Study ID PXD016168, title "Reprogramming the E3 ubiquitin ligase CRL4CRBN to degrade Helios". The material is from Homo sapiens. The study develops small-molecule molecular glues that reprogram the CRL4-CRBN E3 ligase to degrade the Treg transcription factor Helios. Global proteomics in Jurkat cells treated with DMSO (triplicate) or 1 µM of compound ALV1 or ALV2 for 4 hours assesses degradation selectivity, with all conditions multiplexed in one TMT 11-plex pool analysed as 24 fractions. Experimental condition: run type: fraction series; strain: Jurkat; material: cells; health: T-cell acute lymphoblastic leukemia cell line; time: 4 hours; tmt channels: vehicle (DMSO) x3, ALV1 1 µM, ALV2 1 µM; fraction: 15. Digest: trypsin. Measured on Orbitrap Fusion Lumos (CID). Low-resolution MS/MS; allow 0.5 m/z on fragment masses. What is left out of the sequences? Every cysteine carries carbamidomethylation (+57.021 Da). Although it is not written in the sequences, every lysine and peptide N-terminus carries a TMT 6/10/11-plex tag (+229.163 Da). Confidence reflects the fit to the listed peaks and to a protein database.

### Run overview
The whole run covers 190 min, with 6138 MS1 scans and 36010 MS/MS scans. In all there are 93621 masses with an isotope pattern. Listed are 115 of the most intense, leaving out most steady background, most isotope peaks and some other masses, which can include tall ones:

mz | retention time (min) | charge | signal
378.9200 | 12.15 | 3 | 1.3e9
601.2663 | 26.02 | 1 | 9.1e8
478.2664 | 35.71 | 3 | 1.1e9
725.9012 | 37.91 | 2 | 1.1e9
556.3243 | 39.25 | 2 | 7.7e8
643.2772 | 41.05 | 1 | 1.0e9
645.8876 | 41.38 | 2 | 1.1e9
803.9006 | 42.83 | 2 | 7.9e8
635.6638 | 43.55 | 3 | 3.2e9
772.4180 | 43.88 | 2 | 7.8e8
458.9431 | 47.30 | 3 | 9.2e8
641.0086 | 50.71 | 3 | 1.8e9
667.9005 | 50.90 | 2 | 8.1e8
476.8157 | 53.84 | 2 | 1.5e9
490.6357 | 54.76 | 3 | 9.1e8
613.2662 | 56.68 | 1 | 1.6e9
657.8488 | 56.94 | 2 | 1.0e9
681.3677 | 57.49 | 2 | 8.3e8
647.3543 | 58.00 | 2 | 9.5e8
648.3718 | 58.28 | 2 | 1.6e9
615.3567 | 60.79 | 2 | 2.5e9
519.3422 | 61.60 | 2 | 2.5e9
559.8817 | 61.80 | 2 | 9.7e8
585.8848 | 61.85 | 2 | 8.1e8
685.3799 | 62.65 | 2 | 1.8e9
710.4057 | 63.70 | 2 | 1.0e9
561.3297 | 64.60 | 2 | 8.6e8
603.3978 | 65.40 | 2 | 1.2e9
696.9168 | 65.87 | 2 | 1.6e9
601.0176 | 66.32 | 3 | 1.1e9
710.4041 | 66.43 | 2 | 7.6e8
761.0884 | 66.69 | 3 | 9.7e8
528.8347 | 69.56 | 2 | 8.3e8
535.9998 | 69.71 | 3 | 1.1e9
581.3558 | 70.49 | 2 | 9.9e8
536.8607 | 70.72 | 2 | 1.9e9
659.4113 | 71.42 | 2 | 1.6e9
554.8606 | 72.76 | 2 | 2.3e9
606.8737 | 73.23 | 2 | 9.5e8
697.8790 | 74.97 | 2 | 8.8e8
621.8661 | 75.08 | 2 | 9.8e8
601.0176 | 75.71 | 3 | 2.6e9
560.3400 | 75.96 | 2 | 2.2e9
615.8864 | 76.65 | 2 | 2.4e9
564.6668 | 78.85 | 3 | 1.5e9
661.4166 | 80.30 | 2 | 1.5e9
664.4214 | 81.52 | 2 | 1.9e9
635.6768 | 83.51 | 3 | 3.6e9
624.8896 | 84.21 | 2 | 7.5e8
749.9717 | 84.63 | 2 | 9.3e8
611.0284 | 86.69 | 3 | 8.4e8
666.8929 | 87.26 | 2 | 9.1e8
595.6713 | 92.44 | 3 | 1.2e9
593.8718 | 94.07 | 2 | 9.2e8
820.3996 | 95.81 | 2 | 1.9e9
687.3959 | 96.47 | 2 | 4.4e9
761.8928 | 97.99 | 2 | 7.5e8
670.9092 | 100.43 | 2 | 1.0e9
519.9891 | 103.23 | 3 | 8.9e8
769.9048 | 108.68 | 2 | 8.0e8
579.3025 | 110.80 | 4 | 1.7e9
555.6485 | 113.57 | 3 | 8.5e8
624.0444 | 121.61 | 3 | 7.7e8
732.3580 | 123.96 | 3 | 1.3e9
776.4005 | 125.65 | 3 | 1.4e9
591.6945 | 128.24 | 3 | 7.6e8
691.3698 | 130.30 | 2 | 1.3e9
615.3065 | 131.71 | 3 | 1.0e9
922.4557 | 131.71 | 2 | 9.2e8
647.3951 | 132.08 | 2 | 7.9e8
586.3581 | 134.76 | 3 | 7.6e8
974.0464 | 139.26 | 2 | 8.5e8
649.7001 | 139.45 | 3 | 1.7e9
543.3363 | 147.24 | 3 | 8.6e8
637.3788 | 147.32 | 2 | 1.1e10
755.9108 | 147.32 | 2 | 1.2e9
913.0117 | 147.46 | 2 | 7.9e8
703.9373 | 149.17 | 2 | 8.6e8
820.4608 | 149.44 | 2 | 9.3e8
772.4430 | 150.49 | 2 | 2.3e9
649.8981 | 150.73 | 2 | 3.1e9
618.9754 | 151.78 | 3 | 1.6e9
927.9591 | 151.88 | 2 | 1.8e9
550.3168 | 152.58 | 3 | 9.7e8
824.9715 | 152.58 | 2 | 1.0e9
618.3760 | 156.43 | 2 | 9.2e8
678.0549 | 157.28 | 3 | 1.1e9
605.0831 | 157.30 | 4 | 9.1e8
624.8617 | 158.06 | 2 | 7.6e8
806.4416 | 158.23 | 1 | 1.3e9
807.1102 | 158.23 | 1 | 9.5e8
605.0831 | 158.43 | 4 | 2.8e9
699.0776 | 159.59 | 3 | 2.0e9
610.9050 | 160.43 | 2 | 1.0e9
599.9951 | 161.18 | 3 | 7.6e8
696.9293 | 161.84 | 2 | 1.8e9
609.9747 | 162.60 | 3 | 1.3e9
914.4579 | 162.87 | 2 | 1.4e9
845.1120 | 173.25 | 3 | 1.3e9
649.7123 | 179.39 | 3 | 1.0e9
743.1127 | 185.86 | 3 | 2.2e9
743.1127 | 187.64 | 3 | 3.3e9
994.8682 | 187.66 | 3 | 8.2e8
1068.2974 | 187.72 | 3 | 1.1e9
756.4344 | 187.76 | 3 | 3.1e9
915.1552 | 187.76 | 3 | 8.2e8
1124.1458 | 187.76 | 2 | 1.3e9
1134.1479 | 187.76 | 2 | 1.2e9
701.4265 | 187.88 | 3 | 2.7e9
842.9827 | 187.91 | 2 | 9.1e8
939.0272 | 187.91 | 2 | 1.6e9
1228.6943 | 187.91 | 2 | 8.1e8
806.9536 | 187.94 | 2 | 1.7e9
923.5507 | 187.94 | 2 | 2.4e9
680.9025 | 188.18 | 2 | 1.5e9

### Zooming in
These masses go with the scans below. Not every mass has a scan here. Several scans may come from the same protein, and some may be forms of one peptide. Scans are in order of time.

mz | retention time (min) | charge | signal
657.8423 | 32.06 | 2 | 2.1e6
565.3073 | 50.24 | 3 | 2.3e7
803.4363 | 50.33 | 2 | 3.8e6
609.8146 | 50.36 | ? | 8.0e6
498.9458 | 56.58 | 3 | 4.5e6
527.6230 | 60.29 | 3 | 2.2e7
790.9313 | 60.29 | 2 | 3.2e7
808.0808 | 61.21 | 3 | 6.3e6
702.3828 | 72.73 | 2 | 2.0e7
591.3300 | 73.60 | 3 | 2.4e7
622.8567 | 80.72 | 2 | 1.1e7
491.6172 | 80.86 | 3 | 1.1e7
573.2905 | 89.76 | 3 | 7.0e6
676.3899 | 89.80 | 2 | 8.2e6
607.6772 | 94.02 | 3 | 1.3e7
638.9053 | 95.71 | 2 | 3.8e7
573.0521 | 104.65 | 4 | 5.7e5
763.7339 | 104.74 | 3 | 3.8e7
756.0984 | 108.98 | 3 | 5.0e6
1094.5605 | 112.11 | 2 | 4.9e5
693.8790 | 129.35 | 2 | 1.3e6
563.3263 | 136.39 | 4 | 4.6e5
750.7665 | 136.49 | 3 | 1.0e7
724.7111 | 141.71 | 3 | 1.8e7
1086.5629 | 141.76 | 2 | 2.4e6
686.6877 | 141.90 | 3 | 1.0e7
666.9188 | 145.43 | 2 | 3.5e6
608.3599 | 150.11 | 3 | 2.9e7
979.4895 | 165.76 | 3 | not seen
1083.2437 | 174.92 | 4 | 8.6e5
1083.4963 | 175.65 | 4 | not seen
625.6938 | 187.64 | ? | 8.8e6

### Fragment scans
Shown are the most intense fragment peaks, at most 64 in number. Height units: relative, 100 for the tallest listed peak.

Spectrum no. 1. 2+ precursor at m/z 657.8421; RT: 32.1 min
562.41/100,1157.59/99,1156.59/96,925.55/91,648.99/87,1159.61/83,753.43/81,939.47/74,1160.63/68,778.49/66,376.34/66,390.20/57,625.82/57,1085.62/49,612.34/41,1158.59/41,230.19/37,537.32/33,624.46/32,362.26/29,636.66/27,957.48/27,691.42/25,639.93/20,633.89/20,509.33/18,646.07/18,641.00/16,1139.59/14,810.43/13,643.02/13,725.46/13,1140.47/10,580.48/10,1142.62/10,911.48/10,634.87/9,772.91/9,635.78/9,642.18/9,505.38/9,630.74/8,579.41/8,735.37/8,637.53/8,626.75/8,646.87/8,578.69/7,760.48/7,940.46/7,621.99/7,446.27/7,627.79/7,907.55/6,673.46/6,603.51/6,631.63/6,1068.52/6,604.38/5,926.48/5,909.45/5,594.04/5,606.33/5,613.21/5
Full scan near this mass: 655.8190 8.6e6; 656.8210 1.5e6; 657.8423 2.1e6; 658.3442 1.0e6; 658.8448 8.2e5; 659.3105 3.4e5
Annotation:
562.41	y3
925.55	y6
648.99	prec-H2O^2+
753.43	b4
939.47	b6
778.49	y5
376.34	y1
390.20	b1
537.32	b2
624.46	b3
362.26	a1
691.42	y4
509.33	a2
810.43	b5
725.46	a4
911.48	a6
505.38	y2
735.37	b4-H2O
760.48	y5-H2O
940.46	b6 isotope
907.55	y6-H2O
673.46	y4-H2O
926.48	y6 isotope
606.33	b3-H2O
Candidate peptides:
1. CFSEGEK	0.99
From: Ubiquitin carboxyl-terminal hydrolase 32 (USP32, Q8NFA0)

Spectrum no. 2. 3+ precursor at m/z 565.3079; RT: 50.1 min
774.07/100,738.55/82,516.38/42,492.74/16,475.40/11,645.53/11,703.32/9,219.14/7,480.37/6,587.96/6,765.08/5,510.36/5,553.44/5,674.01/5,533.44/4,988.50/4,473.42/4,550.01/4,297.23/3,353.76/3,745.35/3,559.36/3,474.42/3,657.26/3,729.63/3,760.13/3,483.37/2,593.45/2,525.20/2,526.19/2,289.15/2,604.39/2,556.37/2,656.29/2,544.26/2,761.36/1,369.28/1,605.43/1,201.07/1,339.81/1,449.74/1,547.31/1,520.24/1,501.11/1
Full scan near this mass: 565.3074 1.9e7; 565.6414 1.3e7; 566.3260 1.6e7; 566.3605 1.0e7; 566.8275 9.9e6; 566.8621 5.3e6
Annotation:
774.07	b12^2+
738.55	b11^2+
516.38	b12^3+
492.74	b11^3+
475.40	b6^2+
645.53	b9^2+
219.14	y2
480.37	b2
587.96	b8^2+
765.08	b12-H2O^2+
674.01	b10^2+
988.50	y9
297.23	b3^2+
353.76	b4^2+
745.35	y7
729.63	b11-H2O^2+
593.45	b3
Candidate peptides:
1. LHLLSRPQDGEAE	0.99
From: Nurim (NRM, Q8IXM6)

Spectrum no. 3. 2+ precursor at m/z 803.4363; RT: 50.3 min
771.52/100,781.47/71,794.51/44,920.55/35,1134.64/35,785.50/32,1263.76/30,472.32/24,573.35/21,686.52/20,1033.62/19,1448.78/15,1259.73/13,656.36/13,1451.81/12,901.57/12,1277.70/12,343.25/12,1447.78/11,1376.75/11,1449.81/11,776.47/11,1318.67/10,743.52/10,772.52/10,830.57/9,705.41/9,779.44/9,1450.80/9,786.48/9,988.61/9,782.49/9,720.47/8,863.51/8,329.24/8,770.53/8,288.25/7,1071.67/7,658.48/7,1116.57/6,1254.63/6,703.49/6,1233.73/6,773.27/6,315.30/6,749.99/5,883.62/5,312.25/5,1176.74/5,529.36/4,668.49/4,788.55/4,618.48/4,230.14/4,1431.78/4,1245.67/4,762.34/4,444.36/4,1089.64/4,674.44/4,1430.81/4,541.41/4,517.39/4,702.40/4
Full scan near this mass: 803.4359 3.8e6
Annotation:
794.51	prec-H2O^2+
920.55	y10
1134.64	y12
1263.76	y13
472.32	b2
573.35	b3
686.52	b4
1033.62	y11
1259.73	b11-H2O
901.57	b7
1277.70	b11
343.25	b1
776.47	y8
743.52	b5
830.57	b6
705.41	y7
988.61	b8
863.51	y9
329.24	y3
1071.67	b9-H2O
658.48	a4
1116.57	y12-H2O
315.30	a1
883.62	b7-H2O
312.25	y3-NH3
1176.74	b10
668.49	b4-H2O
618.48	y6
1431.78	b13
1245.67	y13-H2O
444.36	a2
1089.64	b9
517.39	y5
Candidate peptides:
1. LETLGSASTSTPGR	0.99
From: Sororin (CDCA5, Q96FF9)

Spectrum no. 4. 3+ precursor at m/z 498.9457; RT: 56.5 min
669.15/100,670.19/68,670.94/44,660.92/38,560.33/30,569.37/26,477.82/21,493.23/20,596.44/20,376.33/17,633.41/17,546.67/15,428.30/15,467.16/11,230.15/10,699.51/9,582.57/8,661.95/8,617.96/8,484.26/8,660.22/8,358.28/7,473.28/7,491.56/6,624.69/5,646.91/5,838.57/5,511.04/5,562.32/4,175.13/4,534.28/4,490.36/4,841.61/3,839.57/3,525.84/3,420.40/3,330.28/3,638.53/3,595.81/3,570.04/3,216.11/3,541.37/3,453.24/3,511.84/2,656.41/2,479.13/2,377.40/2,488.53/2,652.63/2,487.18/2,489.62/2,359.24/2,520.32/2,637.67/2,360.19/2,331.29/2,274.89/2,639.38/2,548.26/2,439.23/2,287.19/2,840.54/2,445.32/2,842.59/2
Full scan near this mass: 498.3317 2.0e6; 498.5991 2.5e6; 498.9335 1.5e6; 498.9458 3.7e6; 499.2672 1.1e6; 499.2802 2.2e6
Annotation:
660.92	b11^2+
493.23	prec-H2O^3+
596.44	y5-H2O
428.30	y3 or b2
467.16	y4-H2O
582.57	y11^2+ or b10^2+
175.13	y1
420.40	y8^2+
656.41	b4
Candidate peptides:
1. TPEVPAGEGPRR	0.45
2. ENIASLM[Oxidation]DK	0.05
3. something else	0.50
More than one peptide fits the precursor and some of the fragments.
From: TRIO and F-actin-binding protein (TRIOBP, Q9H2D6), if the peptide is right

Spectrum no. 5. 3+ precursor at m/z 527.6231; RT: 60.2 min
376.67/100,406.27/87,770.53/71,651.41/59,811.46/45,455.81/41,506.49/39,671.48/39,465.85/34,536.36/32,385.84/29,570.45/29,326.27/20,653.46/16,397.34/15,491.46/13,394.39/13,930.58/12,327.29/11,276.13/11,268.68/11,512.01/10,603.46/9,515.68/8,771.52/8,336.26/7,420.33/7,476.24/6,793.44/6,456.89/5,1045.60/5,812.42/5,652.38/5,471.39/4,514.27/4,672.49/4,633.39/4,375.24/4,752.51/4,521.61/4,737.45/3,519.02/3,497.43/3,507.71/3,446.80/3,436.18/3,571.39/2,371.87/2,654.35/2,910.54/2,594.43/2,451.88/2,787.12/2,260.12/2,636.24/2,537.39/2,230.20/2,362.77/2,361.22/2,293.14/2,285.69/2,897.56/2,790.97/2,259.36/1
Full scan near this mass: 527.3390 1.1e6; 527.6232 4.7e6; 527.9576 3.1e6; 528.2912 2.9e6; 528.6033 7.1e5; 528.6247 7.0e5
Annotation:
406.27	y4^2+
770.53	b5
651.41	y3
811.46	y4
455.81	y5^2+
506.49	y6^2+
671.48	b4
465.85	b6^2+
536.36	y2
385.84	b5^2+
570.45	b3
326.27	y3^2+
653.46	b4-H2O
397.34	y4-H2O^2+
930.58	b6
268.68	y2^2+
603.46	b8^2+ or y8-H2O^2+
771.52	b5 isotope
336.26	b4^2+
793.44	y4-H2O
1045.60	b7
812.42	y4 isotope
652.38	y3 isotope
471.39	b2
672.49	b4 isotope
633.39	y3-H2O
752.51	b5-H2O
497.43	y6-H2O^2+
446.80	y5-H2O^2+
571.39	b3 isotope
654.35	b4-H2O isotope
910.54	y5
537.39	y2 isotope
Candidate peptides:
1. QLVTVCDCK	0.99
From: Inositol polyphosphate-4-phosphatase type I A (INPP4A, Q96PE3)

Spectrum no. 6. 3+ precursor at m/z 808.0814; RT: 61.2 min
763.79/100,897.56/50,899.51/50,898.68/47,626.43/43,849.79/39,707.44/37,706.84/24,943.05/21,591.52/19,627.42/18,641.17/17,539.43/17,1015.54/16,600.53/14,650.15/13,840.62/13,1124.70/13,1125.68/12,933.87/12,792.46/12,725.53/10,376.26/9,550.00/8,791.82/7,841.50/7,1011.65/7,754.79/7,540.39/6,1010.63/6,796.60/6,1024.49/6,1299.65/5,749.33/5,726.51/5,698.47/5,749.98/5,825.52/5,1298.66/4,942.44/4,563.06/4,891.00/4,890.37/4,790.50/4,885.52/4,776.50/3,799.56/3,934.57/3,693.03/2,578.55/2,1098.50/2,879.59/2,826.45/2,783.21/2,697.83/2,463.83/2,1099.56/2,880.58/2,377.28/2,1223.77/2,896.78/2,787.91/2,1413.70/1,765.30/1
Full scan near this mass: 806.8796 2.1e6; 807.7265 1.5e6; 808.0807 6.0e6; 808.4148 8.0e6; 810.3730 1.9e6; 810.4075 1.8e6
Annotation:
763.79	b14^2+
897.56	y6
626.43	y3
849.79	b16^2+
706.84	b13^2+
591.52	b11-H2O^2+
627.42	y3 isotope
641.17	b12-H2O^2+
539.43	y2
600.53	b11^2+
650.15	b12^2+
840.62	y5
1124.70	y8
933.87	b18-H2O^2+ or b18-NH3^2+
725.53	y4
376.26	y1
550.00	b10^2+
841.50	y5 isotope
540.39	y2 isotope
1010.63	y7
726.51	y4 isotope
825.52	b7
1298.66	b12
942.44	b18^2+
563.06	y8^2+
790.50	y13-H2O^2+
799.56	y13^2+
1098.50	b10
879.59	y6-H2O
826.45	b7 isotope
1099.56	b10 isotope
377.28	y1 isotope
1223.77	y9
Candidate peptides:
1. HAGSGADTGDTVNIGDVSYK	0.99
From: von Willebrand factor A domain-containing protein 8 (VWA8, A3KMH1)

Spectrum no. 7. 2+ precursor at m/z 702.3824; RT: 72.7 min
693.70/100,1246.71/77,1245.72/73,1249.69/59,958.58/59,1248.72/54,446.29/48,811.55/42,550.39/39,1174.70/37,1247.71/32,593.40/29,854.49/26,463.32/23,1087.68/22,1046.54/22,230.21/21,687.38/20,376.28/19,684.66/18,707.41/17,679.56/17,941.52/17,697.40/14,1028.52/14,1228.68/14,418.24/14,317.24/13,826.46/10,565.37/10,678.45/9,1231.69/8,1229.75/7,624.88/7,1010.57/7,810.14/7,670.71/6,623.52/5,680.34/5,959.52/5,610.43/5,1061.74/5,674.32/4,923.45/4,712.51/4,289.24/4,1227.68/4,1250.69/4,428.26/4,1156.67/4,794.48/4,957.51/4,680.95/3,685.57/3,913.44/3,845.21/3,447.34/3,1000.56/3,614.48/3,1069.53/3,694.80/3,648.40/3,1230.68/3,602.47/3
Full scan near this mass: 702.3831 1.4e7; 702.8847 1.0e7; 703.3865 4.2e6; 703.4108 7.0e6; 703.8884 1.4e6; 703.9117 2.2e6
Annotation:
693.70	prec-H2O^2+
958.58	y6
446.29	b2
811.55	y5
550.39	y3
593.40	b3
854.49	b5
463.32	y2
1087.68	y7
376.28	y1
707.41	b4
941.52	b6
697.40	y4
1028.52	b7
418.24	a2
317.24	b1
826.46	a5
565.37	a3
1010.57	b7-H2O
959.52	y6 isotope
923.45	b6-H2O
289.24	a1
428.26	b2-H2O
794.48	y5-NH3
447.34	b2 isotope
1000.56	a7
1069.53	y7-H2O
Candidate peptides:
1. SEFNFSSK	0.99
From: Centromere protein I (CENPI, Q92674)

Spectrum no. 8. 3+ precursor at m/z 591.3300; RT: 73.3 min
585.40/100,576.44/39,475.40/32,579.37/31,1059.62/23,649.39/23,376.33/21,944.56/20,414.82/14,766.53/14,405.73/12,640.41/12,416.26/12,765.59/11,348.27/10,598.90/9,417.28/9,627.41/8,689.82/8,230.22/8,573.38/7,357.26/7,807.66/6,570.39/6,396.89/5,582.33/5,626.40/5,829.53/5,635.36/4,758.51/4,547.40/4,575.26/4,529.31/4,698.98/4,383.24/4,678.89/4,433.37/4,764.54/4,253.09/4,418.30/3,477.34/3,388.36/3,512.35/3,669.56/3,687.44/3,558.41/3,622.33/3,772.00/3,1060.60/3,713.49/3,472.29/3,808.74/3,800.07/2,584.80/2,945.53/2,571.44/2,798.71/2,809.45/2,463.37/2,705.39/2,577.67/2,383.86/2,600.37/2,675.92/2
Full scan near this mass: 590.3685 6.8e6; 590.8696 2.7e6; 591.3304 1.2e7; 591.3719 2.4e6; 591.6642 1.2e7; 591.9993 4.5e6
Annotation:
585.40	prec-H2O^3+
576.44	y3
475.40	y2
1059.62	b8
649.39	b10^2+
376.33	y1
944.56	b7
414.82	y5^2+
640.41	b10-H2O^2+
416.26	b1
598.90	b9^2+
829.53	b6
758.51	b5
529.31	b2
698.98	b11^2+
678.89	y11^2+
388.36	a1
687.44	b4
558.41	y3-H2O
622.33	y10^2+
1060.60	b8 isotope
713.49	y4
472.29	y6^2+
945.53	b7 isotope
600.37	b3
Candidate peptides:
1. WLASAADDHTVK	0.99
From: Katanin p80 WD40 repeat-containing subunit B1 (KATNB1, Q9BVA0)

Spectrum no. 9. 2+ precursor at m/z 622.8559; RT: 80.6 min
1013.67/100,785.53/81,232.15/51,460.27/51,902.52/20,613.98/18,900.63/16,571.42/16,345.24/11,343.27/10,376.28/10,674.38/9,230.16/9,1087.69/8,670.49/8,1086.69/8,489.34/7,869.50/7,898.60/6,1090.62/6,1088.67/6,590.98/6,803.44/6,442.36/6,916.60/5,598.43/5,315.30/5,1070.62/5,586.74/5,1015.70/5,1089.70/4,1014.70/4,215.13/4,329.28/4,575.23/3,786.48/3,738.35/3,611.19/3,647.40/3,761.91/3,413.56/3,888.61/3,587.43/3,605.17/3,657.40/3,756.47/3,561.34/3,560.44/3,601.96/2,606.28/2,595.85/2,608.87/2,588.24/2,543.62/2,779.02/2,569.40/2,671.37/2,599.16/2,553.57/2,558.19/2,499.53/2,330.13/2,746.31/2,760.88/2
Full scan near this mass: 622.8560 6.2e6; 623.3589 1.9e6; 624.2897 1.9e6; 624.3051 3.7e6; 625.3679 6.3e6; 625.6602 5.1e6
Annotation:
1013.67	b7
785.53	b5
232.15	y2
460.27	y4
902.52	y8
613.98	prec-H2O^2+
571.42	b3
343.27	b1
674.38	y6
670.49	b4
898.60	b6
803.44	y7
315.30	a1
1070.62	b8
1014.70	b7 isotope
215.13	y2-NH3
575.23	y5
657.40	y6-NH3
671.37	b4 isotope
Candidate peptides:
1. IVEVDIDGR	0.99
From: Bromodomain and PHD finger-containing protein 3 (BRPF3, Q9ULD4)

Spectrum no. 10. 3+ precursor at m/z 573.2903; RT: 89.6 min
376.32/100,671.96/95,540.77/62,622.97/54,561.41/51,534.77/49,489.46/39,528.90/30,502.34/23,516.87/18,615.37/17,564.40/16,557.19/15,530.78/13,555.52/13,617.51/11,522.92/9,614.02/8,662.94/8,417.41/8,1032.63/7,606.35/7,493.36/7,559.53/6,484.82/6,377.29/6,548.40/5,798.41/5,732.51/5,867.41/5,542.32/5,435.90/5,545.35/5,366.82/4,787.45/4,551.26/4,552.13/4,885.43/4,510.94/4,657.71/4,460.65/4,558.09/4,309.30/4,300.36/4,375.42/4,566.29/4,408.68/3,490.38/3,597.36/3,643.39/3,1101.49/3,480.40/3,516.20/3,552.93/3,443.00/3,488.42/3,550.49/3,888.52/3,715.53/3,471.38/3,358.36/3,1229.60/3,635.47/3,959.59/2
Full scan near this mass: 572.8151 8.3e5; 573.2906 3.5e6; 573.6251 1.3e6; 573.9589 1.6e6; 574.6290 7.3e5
Annotation:
376.32	y1
671.96	b10^2+
540.77	prec-H3PO4^3+
622.97	b10-H3PO4^2+
489.46	y2
502.34	b8-H3PO4^2+
615.37	b9^2+
555.52	b3
617.51	y3
417.41	y5^2+
377.29	y1 isotope
798.41	b5
732.51	y4
787.45	b6-H3PO4
551.26	b8^2+
885.43	b6
490.38	y2 isotope
643.39	b4-H3PO4
1101.49	b8
888.52	b7-H3PO4
715.53	y4-NH3
471.38	y2-H2O
1229.60	b9
Candidate peptides:
1. SAS[Phospho]WGSTDQLK	0.75
2. S[Phospho]ASWGSTDQLK	0.20
The doubt is over which residue is modified.
From: Protein FAM117B (FAM117B, Q6P1L5)

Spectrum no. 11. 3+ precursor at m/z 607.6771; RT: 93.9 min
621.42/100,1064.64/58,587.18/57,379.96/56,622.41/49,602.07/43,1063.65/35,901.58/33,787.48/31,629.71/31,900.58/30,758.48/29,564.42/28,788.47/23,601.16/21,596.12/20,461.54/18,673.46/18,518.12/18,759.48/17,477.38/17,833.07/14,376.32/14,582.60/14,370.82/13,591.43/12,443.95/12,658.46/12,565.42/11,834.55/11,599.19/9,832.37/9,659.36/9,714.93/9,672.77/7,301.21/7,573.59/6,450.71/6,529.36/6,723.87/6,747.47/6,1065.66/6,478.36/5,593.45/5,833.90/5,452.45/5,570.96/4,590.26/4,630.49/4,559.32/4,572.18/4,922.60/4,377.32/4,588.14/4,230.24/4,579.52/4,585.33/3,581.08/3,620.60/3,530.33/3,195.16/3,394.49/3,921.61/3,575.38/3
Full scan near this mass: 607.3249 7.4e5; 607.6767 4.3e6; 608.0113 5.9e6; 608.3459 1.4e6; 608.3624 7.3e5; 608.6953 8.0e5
Annotation:
621.42	y4
379.96	y5^2+
622.41	y4 isotope
602.07	prec-H2O^3+
1063.65	b7
787.48	b5
629.71	b9^2+
900.58	b6
758.48	y5
564.42	y3
601.16	b8^2+
461.54	y6^2+
518.12	y7^2+
759.48	y5 isotope
477.38	y2
376.32	y1
582.60	y8^2+
658.46	b4
565.42	y3 isotope
301.21	a1
450.71	b6^2+
529.36	b3
478.36	y2 isotope
377.32	y1 isotope
921.61	y6
Candidate peptides:
1. VSLEEIYHGSTK	0.99
From: DnaJ homolog subfamily B member 5 (DNAJB5, O75953)

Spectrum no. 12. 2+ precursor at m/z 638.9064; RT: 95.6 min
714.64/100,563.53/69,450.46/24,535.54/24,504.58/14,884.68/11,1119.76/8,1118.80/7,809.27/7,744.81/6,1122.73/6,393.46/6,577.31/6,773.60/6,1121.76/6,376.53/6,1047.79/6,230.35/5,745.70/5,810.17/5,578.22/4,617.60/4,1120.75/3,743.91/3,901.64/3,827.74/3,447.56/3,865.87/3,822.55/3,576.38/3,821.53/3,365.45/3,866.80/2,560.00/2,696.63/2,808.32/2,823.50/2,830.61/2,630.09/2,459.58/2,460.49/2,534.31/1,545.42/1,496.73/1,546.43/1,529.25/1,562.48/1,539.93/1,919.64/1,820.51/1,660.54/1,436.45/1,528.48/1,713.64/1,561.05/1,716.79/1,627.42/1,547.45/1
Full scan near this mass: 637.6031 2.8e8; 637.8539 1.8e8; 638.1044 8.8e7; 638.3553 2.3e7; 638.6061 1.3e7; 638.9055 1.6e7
Annotation:
714.64	y5
563.53	b3
450.46	b2
535.54	a3
504.58	y3
884.68	y7
393.46	b1
773.60	b5
376.53	y1
617.60	y4
901.64	b7
827.74	y6
447.56	y2
365.45	a1
696.63	y5-H2O
660.54	b4
Candidate peptides:
1. YGIPIGAK	0.99
From: von Willebrand factor A domain-containing protein 8 (VWA8, A3KMH1)

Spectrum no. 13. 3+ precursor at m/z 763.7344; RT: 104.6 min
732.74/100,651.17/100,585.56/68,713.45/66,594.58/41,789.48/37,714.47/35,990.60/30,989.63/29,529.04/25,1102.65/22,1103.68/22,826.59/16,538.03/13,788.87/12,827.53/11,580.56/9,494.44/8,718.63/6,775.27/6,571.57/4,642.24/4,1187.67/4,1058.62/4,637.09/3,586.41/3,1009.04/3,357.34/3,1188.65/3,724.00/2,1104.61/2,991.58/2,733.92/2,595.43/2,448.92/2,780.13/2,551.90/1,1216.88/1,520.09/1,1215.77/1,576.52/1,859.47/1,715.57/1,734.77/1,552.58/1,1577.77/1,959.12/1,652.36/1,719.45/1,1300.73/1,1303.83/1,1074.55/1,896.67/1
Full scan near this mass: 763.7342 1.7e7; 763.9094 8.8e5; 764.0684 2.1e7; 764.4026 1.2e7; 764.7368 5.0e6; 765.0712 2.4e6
Annotation:
732.74	b11^2+
651.17	b10^2+
585.56	b9-H2O^2+
713.45	y6
594.58	b9^2+
714.47	y6 isotope
989.63	y8
529.04	b8-H2O^2+
1102.65	y9
826.59	y7
538.03	b8^2+
788.87	b12^2+
827.53	y7 isotope
494.44	b7^2+
1187.67	b9
357.34	y6^2+
1188.65	b9 isotope
1215.77	y10
859.47	b6
1300.73	b10
1074.55	b8
Candidate peptides:
1. HTSSGCQSIIYIPQDVVR	0.99
From: a variant or close relative of Inositol polyphosphate-4-phosphatase type I A (INPP4A, Q96PE3)

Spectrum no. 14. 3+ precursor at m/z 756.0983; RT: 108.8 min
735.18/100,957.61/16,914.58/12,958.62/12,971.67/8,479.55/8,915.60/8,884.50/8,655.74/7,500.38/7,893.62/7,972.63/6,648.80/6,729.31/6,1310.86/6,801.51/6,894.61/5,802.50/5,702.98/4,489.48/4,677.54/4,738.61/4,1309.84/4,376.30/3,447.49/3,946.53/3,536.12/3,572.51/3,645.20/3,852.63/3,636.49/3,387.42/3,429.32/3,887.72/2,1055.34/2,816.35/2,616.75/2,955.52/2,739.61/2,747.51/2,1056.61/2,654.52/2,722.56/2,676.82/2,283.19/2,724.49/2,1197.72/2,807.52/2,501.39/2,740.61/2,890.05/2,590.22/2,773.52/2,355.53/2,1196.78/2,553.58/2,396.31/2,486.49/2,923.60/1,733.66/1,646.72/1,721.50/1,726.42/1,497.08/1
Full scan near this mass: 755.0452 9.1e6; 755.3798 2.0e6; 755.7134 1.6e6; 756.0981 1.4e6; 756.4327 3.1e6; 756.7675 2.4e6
Annotation:
957.61	y6
914.58	b7
958.62	y6 isotope
971.67	b8
479.55	y6^2+
915.60	b7 isotope
500.38	b3
972.63	b8 isotope
801.51	b6
489.48	y2
738.61	b13-H2O^2+
1309.84	b11
376.30	y1
636.49	y3
387.42	y4^2+
429.32	b2
747.51	b13^2+
654.52	b5
501.39	b3 isotope
Candidate peptides:
1. QAAPGFIGPQLPSHM[Oxidation]IK	0.99
From: Ubiquitin carboxyl-terminal hydrolase 42 (USP42, Q9H9J4)

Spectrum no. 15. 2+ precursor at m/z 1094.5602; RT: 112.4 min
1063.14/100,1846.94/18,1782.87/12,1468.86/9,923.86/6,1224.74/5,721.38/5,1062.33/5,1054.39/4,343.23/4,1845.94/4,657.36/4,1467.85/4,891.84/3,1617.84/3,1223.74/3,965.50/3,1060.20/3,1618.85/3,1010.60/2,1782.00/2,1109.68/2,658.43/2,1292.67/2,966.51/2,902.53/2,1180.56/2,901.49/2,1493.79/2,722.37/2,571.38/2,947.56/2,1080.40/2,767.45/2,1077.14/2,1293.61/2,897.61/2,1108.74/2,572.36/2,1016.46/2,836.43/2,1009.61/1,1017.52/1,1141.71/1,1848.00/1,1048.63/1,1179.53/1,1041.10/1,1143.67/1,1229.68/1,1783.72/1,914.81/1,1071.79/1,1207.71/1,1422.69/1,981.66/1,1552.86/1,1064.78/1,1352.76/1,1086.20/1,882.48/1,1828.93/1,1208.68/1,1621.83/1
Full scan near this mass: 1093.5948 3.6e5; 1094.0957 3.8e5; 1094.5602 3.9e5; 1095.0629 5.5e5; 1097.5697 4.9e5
Annotation:
721.38	y6
343.23	b1
1845.94	y16
1467.85	b11
1223.74	b9
965.50	y8
1292.67	y11
966.51	y8 isotope
722.37	y6 isotope
1293.61	y11 isotope
1108.74	b8
836.43	y7
1352.76	b10
Candidate peptides:
1. IPQQAELVDEDAM[Oxidation]SQIR	0.99
From: Katanin p80 WD40 repeat-containing subunit B1 (KATNB1, Q9BVA0)

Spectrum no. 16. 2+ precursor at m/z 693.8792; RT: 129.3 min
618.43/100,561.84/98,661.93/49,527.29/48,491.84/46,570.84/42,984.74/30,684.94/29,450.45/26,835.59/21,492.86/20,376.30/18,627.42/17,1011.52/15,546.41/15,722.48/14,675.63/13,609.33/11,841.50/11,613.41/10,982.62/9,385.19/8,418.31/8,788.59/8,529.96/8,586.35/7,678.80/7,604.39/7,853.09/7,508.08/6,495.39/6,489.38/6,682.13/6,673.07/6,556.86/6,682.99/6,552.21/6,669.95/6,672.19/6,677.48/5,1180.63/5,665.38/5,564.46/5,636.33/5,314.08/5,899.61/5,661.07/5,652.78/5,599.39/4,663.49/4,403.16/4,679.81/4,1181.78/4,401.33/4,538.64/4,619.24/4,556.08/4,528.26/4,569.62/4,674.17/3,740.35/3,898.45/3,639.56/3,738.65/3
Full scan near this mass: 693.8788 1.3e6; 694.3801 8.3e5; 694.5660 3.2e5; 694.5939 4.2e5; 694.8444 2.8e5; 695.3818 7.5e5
Annotation:
527.29	b7^2+
491.84	b6^2+
570.84	b8^2+
684.94	prec-H2O^2+
835.59	b5
627.42	b9^2+
722.48	b4
609.33	b3
982.62	b6
552.21	y5
665.38	y6
Candidate peptides:
1. ELHLLM[Oxidation]ASLD	0.99
From: Katanin p80 WD40 repeat-containing subunit B1 (KATNB1, Q9BVA0)

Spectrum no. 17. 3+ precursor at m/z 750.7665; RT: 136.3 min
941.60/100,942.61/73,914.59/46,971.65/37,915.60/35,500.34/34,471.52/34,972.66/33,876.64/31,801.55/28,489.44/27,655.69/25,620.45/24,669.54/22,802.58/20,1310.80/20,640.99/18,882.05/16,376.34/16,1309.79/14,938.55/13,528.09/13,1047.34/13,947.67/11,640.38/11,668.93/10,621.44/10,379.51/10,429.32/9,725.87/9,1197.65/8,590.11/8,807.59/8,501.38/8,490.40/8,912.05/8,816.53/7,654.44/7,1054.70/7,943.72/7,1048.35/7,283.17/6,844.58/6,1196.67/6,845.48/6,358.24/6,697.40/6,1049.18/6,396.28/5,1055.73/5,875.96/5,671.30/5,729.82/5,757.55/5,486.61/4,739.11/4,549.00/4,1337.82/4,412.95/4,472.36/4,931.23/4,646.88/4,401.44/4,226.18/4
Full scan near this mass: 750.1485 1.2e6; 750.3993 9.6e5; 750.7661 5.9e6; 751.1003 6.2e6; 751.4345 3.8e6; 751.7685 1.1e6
Against scan 14, the neutral mass is about 16.00 Da lighter. Shared peaks include that scan's b3, b5, b6, b7, b8, b11, y1 and y2. Moved by the same mass, divided by the ion's charge: scan 14's y3 to 620.45, y4^2+ to 379.51, y6 to 941.60, y6^2+ to 471.52.
Annotation:
941.60	y6
942.61	y6 isotope
914.59	b7
971.65	b8
915.60	b7 isotope
500.34	b3
471.52	y6^2+
801.55	b6
489.44	y2
655.69	b11^2+
620.45	y3
376.34	y1
1309.79	b11
528.09	y7^2+
640.38	y9^2+
668.93	y10^2+
621.44	y3 isotope
379.51	y4^2+
429.32	b2
725.87	y11^2+
590.11	b10-H2O^2+
501.38	b3 isotope
490.40	y2 isotope
654.44	b5
1054.70	y7
844.58	y5
1196.67	b10
358.24	b1
1055.73	y7 isotope
875.96	y14^2+
757.55	y4
Candidate peptides:
1. QAAPGFIGPQLPSHMIK	0.99
From: Ubiquitin carboxyl-terminal hydrolase 42 (USP42, Q9H9J4)

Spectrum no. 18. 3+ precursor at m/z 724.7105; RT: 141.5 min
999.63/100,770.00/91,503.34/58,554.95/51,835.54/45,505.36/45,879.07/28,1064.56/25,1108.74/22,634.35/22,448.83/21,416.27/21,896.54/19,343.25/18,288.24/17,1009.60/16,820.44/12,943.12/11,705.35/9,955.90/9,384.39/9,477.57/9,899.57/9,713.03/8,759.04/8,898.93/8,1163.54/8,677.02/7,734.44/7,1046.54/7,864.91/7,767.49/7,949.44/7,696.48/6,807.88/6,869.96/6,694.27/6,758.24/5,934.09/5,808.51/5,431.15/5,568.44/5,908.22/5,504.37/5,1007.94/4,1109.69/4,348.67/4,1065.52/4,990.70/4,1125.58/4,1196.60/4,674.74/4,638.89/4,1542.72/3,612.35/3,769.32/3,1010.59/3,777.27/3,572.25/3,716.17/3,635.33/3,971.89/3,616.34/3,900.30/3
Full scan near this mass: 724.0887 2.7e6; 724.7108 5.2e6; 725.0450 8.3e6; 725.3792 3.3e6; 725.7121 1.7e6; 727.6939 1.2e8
Against scan 15, this peptide measures about 16.00 Da lighter. Recurring here: scan 15's b1 and b8. Moved by the same mass: that scan's y6 to 705.35, y7 to 820.44, y8 to 949.44.
Annotation:
999.63	b16^2+
770.00	b12^2+
503.34	y4
554.95	b8^2+
835.54	b13^2+
505.36	b7^2+
879.07	b14^2+
1064.56	y9
1108.74	b8
634.35	y5
448.83	b6^2+
416.27	y3
896.54	b6
343.25	b1
288.24	y2
1009.60	b7
820.44	y7
943.12	b15^2+
705.35	y6
384.39	b5^2+
1163.54	y10
677.02	b10^2+
734.44	b11^2+
1046.54	y9-H2O
767.49	b5
949.44	y8
696.48	b4
869.96	b14-H2O^2+
934.09	b15-H2O^2+
568.44	b3
504.37	y4 isotope
1109.69	b8 isotope
1065.52	y9 isotope
990.70	b16-H2O^2+
638.89	y11^2+
612.35	b9^2+
1010.59	b7 isotope
635.33	y5 isotope
616.34	y5-H2O
Candidate peptides:
1. IPQQAELVDEDAMSQIR	0.99
From: Katanin p80 WD40 repeat-containing subunit B1 (KATNB1, Q9BVA0)

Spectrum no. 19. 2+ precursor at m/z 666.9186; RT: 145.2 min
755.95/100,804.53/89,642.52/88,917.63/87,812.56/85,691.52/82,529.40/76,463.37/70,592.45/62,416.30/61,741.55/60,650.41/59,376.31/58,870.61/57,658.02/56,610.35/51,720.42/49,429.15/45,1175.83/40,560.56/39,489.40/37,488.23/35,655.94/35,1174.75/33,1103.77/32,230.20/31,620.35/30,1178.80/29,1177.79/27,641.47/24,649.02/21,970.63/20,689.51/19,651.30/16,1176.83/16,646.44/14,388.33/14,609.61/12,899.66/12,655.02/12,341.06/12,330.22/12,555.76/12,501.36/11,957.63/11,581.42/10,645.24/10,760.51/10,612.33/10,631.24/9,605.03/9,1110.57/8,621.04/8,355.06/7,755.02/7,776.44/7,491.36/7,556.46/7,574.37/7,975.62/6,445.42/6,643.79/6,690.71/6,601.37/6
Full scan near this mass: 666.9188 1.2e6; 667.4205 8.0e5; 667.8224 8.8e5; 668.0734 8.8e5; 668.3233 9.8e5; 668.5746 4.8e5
Annotation:
804.53	y5
642.52	b3
917.63	y6
691.52	y4
529.40	b2
463.37	y2
592.45	y3
416.30	b1
741.55	b4
376.31	y1
870.61	b5
658.02	prec-H2O^2+
388.33	a1
899.66	y6-H2O
501.36	a2
957.63	b6
574.37	y3-H2O
445.42	y2-H2O
Candidate peptides:
1. WLLVESK	0.99
From: von Willebrand factor A domain-containing protein 8 (VWA8, A3KMH1)

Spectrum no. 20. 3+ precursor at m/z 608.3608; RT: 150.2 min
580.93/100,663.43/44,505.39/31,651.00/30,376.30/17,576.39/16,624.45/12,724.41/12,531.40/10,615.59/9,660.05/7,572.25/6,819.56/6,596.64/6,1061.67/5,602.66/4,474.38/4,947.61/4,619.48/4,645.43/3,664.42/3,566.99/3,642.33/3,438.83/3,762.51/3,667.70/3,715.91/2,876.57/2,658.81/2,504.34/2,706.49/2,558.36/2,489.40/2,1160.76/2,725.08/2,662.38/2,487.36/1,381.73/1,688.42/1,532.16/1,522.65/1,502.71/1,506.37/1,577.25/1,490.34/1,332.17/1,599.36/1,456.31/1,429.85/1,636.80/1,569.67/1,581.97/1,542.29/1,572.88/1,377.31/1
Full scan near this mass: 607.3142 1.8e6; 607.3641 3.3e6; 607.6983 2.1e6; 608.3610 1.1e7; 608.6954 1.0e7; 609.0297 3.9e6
Annotation:
580.93	b9^2+
663.43	y4
505.39	y2
651.00	b11-H2O^2+
376.30	y1
576.39	y3
624.45	b10^2+
724.41	b12^2+
531.40	b8^2+
615.59	b10-H2O^2+
660.05	b11^2+
819.56	b5
1061.67	b8
619.48	b3
645.43	y4-H2O
664.42	y4 isotope
762.51	y5
1160.76	b9
506.37	y2 isotope
577.25	y3 isotope
377.31	y1 isotope
Candidate peptides:
1. LLYSIGANVSAEK	0.99
From: von Willebrand factor A domain-containing protein 8 (VWA8, A3KMH1)

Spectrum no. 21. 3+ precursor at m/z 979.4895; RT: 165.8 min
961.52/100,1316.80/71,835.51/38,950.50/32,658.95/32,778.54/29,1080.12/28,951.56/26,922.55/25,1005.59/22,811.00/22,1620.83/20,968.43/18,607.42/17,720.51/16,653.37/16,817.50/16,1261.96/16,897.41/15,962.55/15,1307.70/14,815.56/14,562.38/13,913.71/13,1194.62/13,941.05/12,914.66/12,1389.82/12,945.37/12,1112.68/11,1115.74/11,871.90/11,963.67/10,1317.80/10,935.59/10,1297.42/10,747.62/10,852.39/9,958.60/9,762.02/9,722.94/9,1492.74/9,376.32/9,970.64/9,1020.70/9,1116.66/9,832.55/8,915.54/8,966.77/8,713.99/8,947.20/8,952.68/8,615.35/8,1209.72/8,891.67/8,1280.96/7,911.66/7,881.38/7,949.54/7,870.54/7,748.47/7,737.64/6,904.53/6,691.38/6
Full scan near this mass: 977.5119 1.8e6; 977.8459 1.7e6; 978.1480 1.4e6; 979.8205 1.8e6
Annotation:
1316.80	y9
950.50	b7-H2O
658.95	y9^2+
778.54	y4
1080.12	b18^2+
1005.59	y6
1620.83	b13
968.43	b7
897.41	b6
1307.70	b10
815.56	y12^2+
562.38	y2
1194.62	b9
1112.68	y18^2+
871.90	y13^2+
1317.80	y9 isotope
762.02	b13-H3PO4^2+
722.94	y10^2+
1492.74	b12
376.32	y1
1020.70	y16^2+
966.77	b16^2+
947.20	prec-H3PO4^3+
615.35	b4-H3PO4
1209.72	b10-H3PO4
891.67	y5
870.54	b7-H3PO4
691.38	y3
Candidate peptides:
1. QSST[Phospho]PSAPELGQQPDVNISEWK	0.45
2. QSS[Phospho]TPSAPELGQQPDVNISEWK	0.25
3. QS[Phospho]STPSAPELGQQPDVNISEWK	0.25
The doubt is over which residue is modified.
From: Phosphorylase b kinase regulatory subunit beta (PHKB, Q93100)

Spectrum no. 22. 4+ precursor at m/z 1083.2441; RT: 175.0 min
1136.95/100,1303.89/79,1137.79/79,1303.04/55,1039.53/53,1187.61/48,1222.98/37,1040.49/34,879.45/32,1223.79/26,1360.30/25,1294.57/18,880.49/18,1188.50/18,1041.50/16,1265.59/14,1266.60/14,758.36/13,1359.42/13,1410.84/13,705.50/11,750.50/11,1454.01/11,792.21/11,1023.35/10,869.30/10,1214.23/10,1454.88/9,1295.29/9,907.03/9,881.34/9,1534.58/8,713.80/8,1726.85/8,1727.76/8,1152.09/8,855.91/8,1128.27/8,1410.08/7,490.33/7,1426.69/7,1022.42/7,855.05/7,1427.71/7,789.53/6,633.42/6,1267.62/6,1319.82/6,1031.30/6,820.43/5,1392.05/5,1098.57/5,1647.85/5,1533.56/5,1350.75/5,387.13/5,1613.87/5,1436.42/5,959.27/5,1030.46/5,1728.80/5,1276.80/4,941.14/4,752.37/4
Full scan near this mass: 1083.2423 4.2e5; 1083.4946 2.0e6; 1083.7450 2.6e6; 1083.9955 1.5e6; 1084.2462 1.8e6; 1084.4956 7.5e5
Annotation:
1136.95	y17^2+
1303.04	y20^2+
1039.53	b6
1222.98	y19^2+
1040.49	b6 isotope
879.45	b5
880.49	b5 isotope
1265.59	b8
1266.60	b8 isotope
758.36	y17^3+
1359.42	y21^2+
705.50	y4
750.50	b4
792.21	y18^3+
1534.58	b23^2+
1726.85	b12
1727.76	b12 isotope
490.33	b2
820.43	y5
1533.56	y24^2+
959.27	y14^2+
Candidate peptides:
1. MEPYECPECSTLCATPEEFLEHQGTHFDSLEK	0.99
From: Zinc finger protein 526 (ZNF526, Q8TF50)

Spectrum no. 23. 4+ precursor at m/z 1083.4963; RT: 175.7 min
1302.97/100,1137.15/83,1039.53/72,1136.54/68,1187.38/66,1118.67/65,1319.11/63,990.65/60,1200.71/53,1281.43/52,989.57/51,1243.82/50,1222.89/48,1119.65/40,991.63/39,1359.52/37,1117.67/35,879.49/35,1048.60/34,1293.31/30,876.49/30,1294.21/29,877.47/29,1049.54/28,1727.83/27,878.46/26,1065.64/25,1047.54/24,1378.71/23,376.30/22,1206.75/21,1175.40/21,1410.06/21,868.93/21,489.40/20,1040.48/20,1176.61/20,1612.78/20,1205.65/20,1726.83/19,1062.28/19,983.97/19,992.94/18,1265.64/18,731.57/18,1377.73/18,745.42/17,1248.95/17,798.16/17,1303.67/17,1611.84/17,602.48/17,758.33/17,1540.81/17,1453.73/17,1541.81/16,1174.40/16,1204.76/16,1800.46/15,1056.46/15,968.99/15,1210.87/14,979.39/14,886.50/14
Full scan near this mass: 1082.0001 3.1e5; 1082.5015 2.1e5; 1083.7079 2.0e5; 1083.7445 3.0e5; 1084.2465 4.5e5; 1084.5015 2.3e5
Annotation:
1302.97	y20^2+
1039.53	b6
1136.54	b7 or y17^2+
1187.38	y18^2+
1319.11	b31^3+
1281.43	b19^2+
1222.89	y19^2+
1359.52	y21^2+
879.49	b5
1065.64	y25^3+
376.30	y1
1410.06	y22^2+
868.93	y20^3+
1040.48	b6 isotope
1205.65	y8
1726.83	b12
1265.64	b8
1248.95	y29^3+
758.33	y17^3+
Candidate peptides:
1. MEPYECPECSTLCATPEEFLEHQGTHFDSLEK picked at isotope +1	0.60
2. MEPYECPECSTLCATPEEFLEHQ[Deamidated]GTHFDSLEK	0.25
Deamidation and a 13C precursor both add about 1 Da.
From: Zinc finger protein 526 (ZNF526, Q8TF50)

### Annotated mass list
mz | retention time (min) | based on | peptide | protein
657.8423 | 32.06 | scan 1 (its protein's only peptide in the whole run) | CFSEGEK | USP32 (rests on one peptide)
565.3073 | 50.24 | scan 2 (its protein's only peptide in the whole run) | LHLLSRPQDGEAE | NRM (rests on one peptide)
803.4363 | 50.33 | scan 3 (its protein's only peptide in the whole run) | LETLGSASTSTPGR | CDCA5 (rests on one peptide)
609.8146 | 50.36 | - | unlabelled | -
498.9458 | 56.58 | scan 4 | TPEVPAGEGPRR (only a guess) | TRIOBP, if the peptide is right
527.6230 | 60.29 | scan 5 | QLVTVCDCK | INPP4A
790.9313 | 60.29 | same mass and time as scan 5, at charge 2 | QLVTVCDCK | INPP4A
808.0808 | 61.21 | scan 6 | HAGSGADTGDTVNIGDVSYK | VWA8
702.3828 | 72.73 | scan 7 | SEFNFSSK | CENPI
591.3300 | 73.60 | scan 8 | WLASAADDHTVK | KATNB1
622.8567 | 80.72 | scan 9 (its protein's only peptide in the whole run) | IVEVDIDGR | BRPF3 (rests on one peptide)
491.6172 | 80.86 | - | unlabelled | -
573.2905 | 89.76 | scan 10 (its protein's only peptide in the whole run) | SAS[Phospho]WGSTDQLK (site uncertain) | FAM117B (rests on one peptide)
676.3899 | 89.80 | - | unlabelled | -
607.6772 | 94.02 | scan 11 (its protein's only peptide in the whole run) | VSLEEIYHGSTK | DNAJB5 (rests on one peptide)
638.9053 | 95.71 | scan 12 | YGIPIGAK | VWA8
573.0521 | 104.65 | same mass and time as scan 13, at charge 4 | HTSSGCQSIIYIPQDVVR | a variant or close relative of INPP4A
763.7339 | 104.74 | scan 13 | HTSSGCQSIIYIPQDVVR | a variant or close relative of INPP4A
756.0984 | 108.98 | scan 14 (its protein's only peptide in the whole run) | QAAPGFIGPQLPSHM[Oxidation]IK | USP42 (rests on one peptide)
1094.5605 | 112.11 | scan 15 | IPQQAELVDEDAM[Oxidation]SQIR | KATNB1
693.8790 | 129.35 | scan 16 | ELHLLM[Oxidation]ASLD | KATNB1
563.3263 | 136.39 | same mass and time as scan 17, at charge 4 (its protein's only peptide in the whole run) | QAAPGFIGPQLPSHMIK | USP42 (rests on one peptide)
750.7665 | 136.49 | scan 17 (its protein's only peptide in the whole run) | QAAPGFIGPQLPSHMIK | USP42 (rests on one peptide)
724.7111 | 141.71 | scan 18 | IPQQAELVDEDAMSQIR | KATNB1
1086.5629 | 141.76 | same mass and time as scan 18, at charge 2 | IPQQAELVDEDAMSQIR | KATNB1
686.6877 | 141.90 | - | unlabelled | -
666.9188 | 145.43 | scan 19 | WLLVESK | VWA8
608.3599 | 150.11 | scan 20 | LLYSIGANVSAEK | VWA8
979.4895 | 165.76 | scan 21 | QSST[Phospho]PSAPELGQQPDVNISEWK (site uncertain) | PHKB
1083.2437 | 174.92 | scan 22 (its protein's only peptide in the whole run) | MEPYECPECSTLCATPEEFLEHQGTHFDSLEK | ZNF526 (rests on one peptide)
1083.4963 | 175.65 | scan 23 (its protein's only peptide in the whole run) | MEPYECPECSTLCATPEEFLEHQGTHFDSLEK picked at isotope +1 (uncertain) | ZNF526 (rests on one peptide)
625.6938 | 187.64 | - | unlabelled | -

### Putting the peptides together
- Scans 5 and 13: 2 peptides of Inositol polyphosphate-4-phosphatase type I A (INPP4A, Q96PE3) or of its close relatives.
- Scans 6, 12, 19 and 20: 4 peptides of von Willebrand factor A domain-containing protein 8 (VWA8, A3KMH1). These scans cover residues 47-66, 277-289, 1023-1030 and 1280-1286 of its 1905 residues.
- Scans 8, 15, 16 and 18: 3 peptides of Katanin p80 WD40 repeat-containing subunit B1 (KATNB1, Q9BVA0). These scans cover residues 161-172, 476-492 and 646-655 of its 655 residues.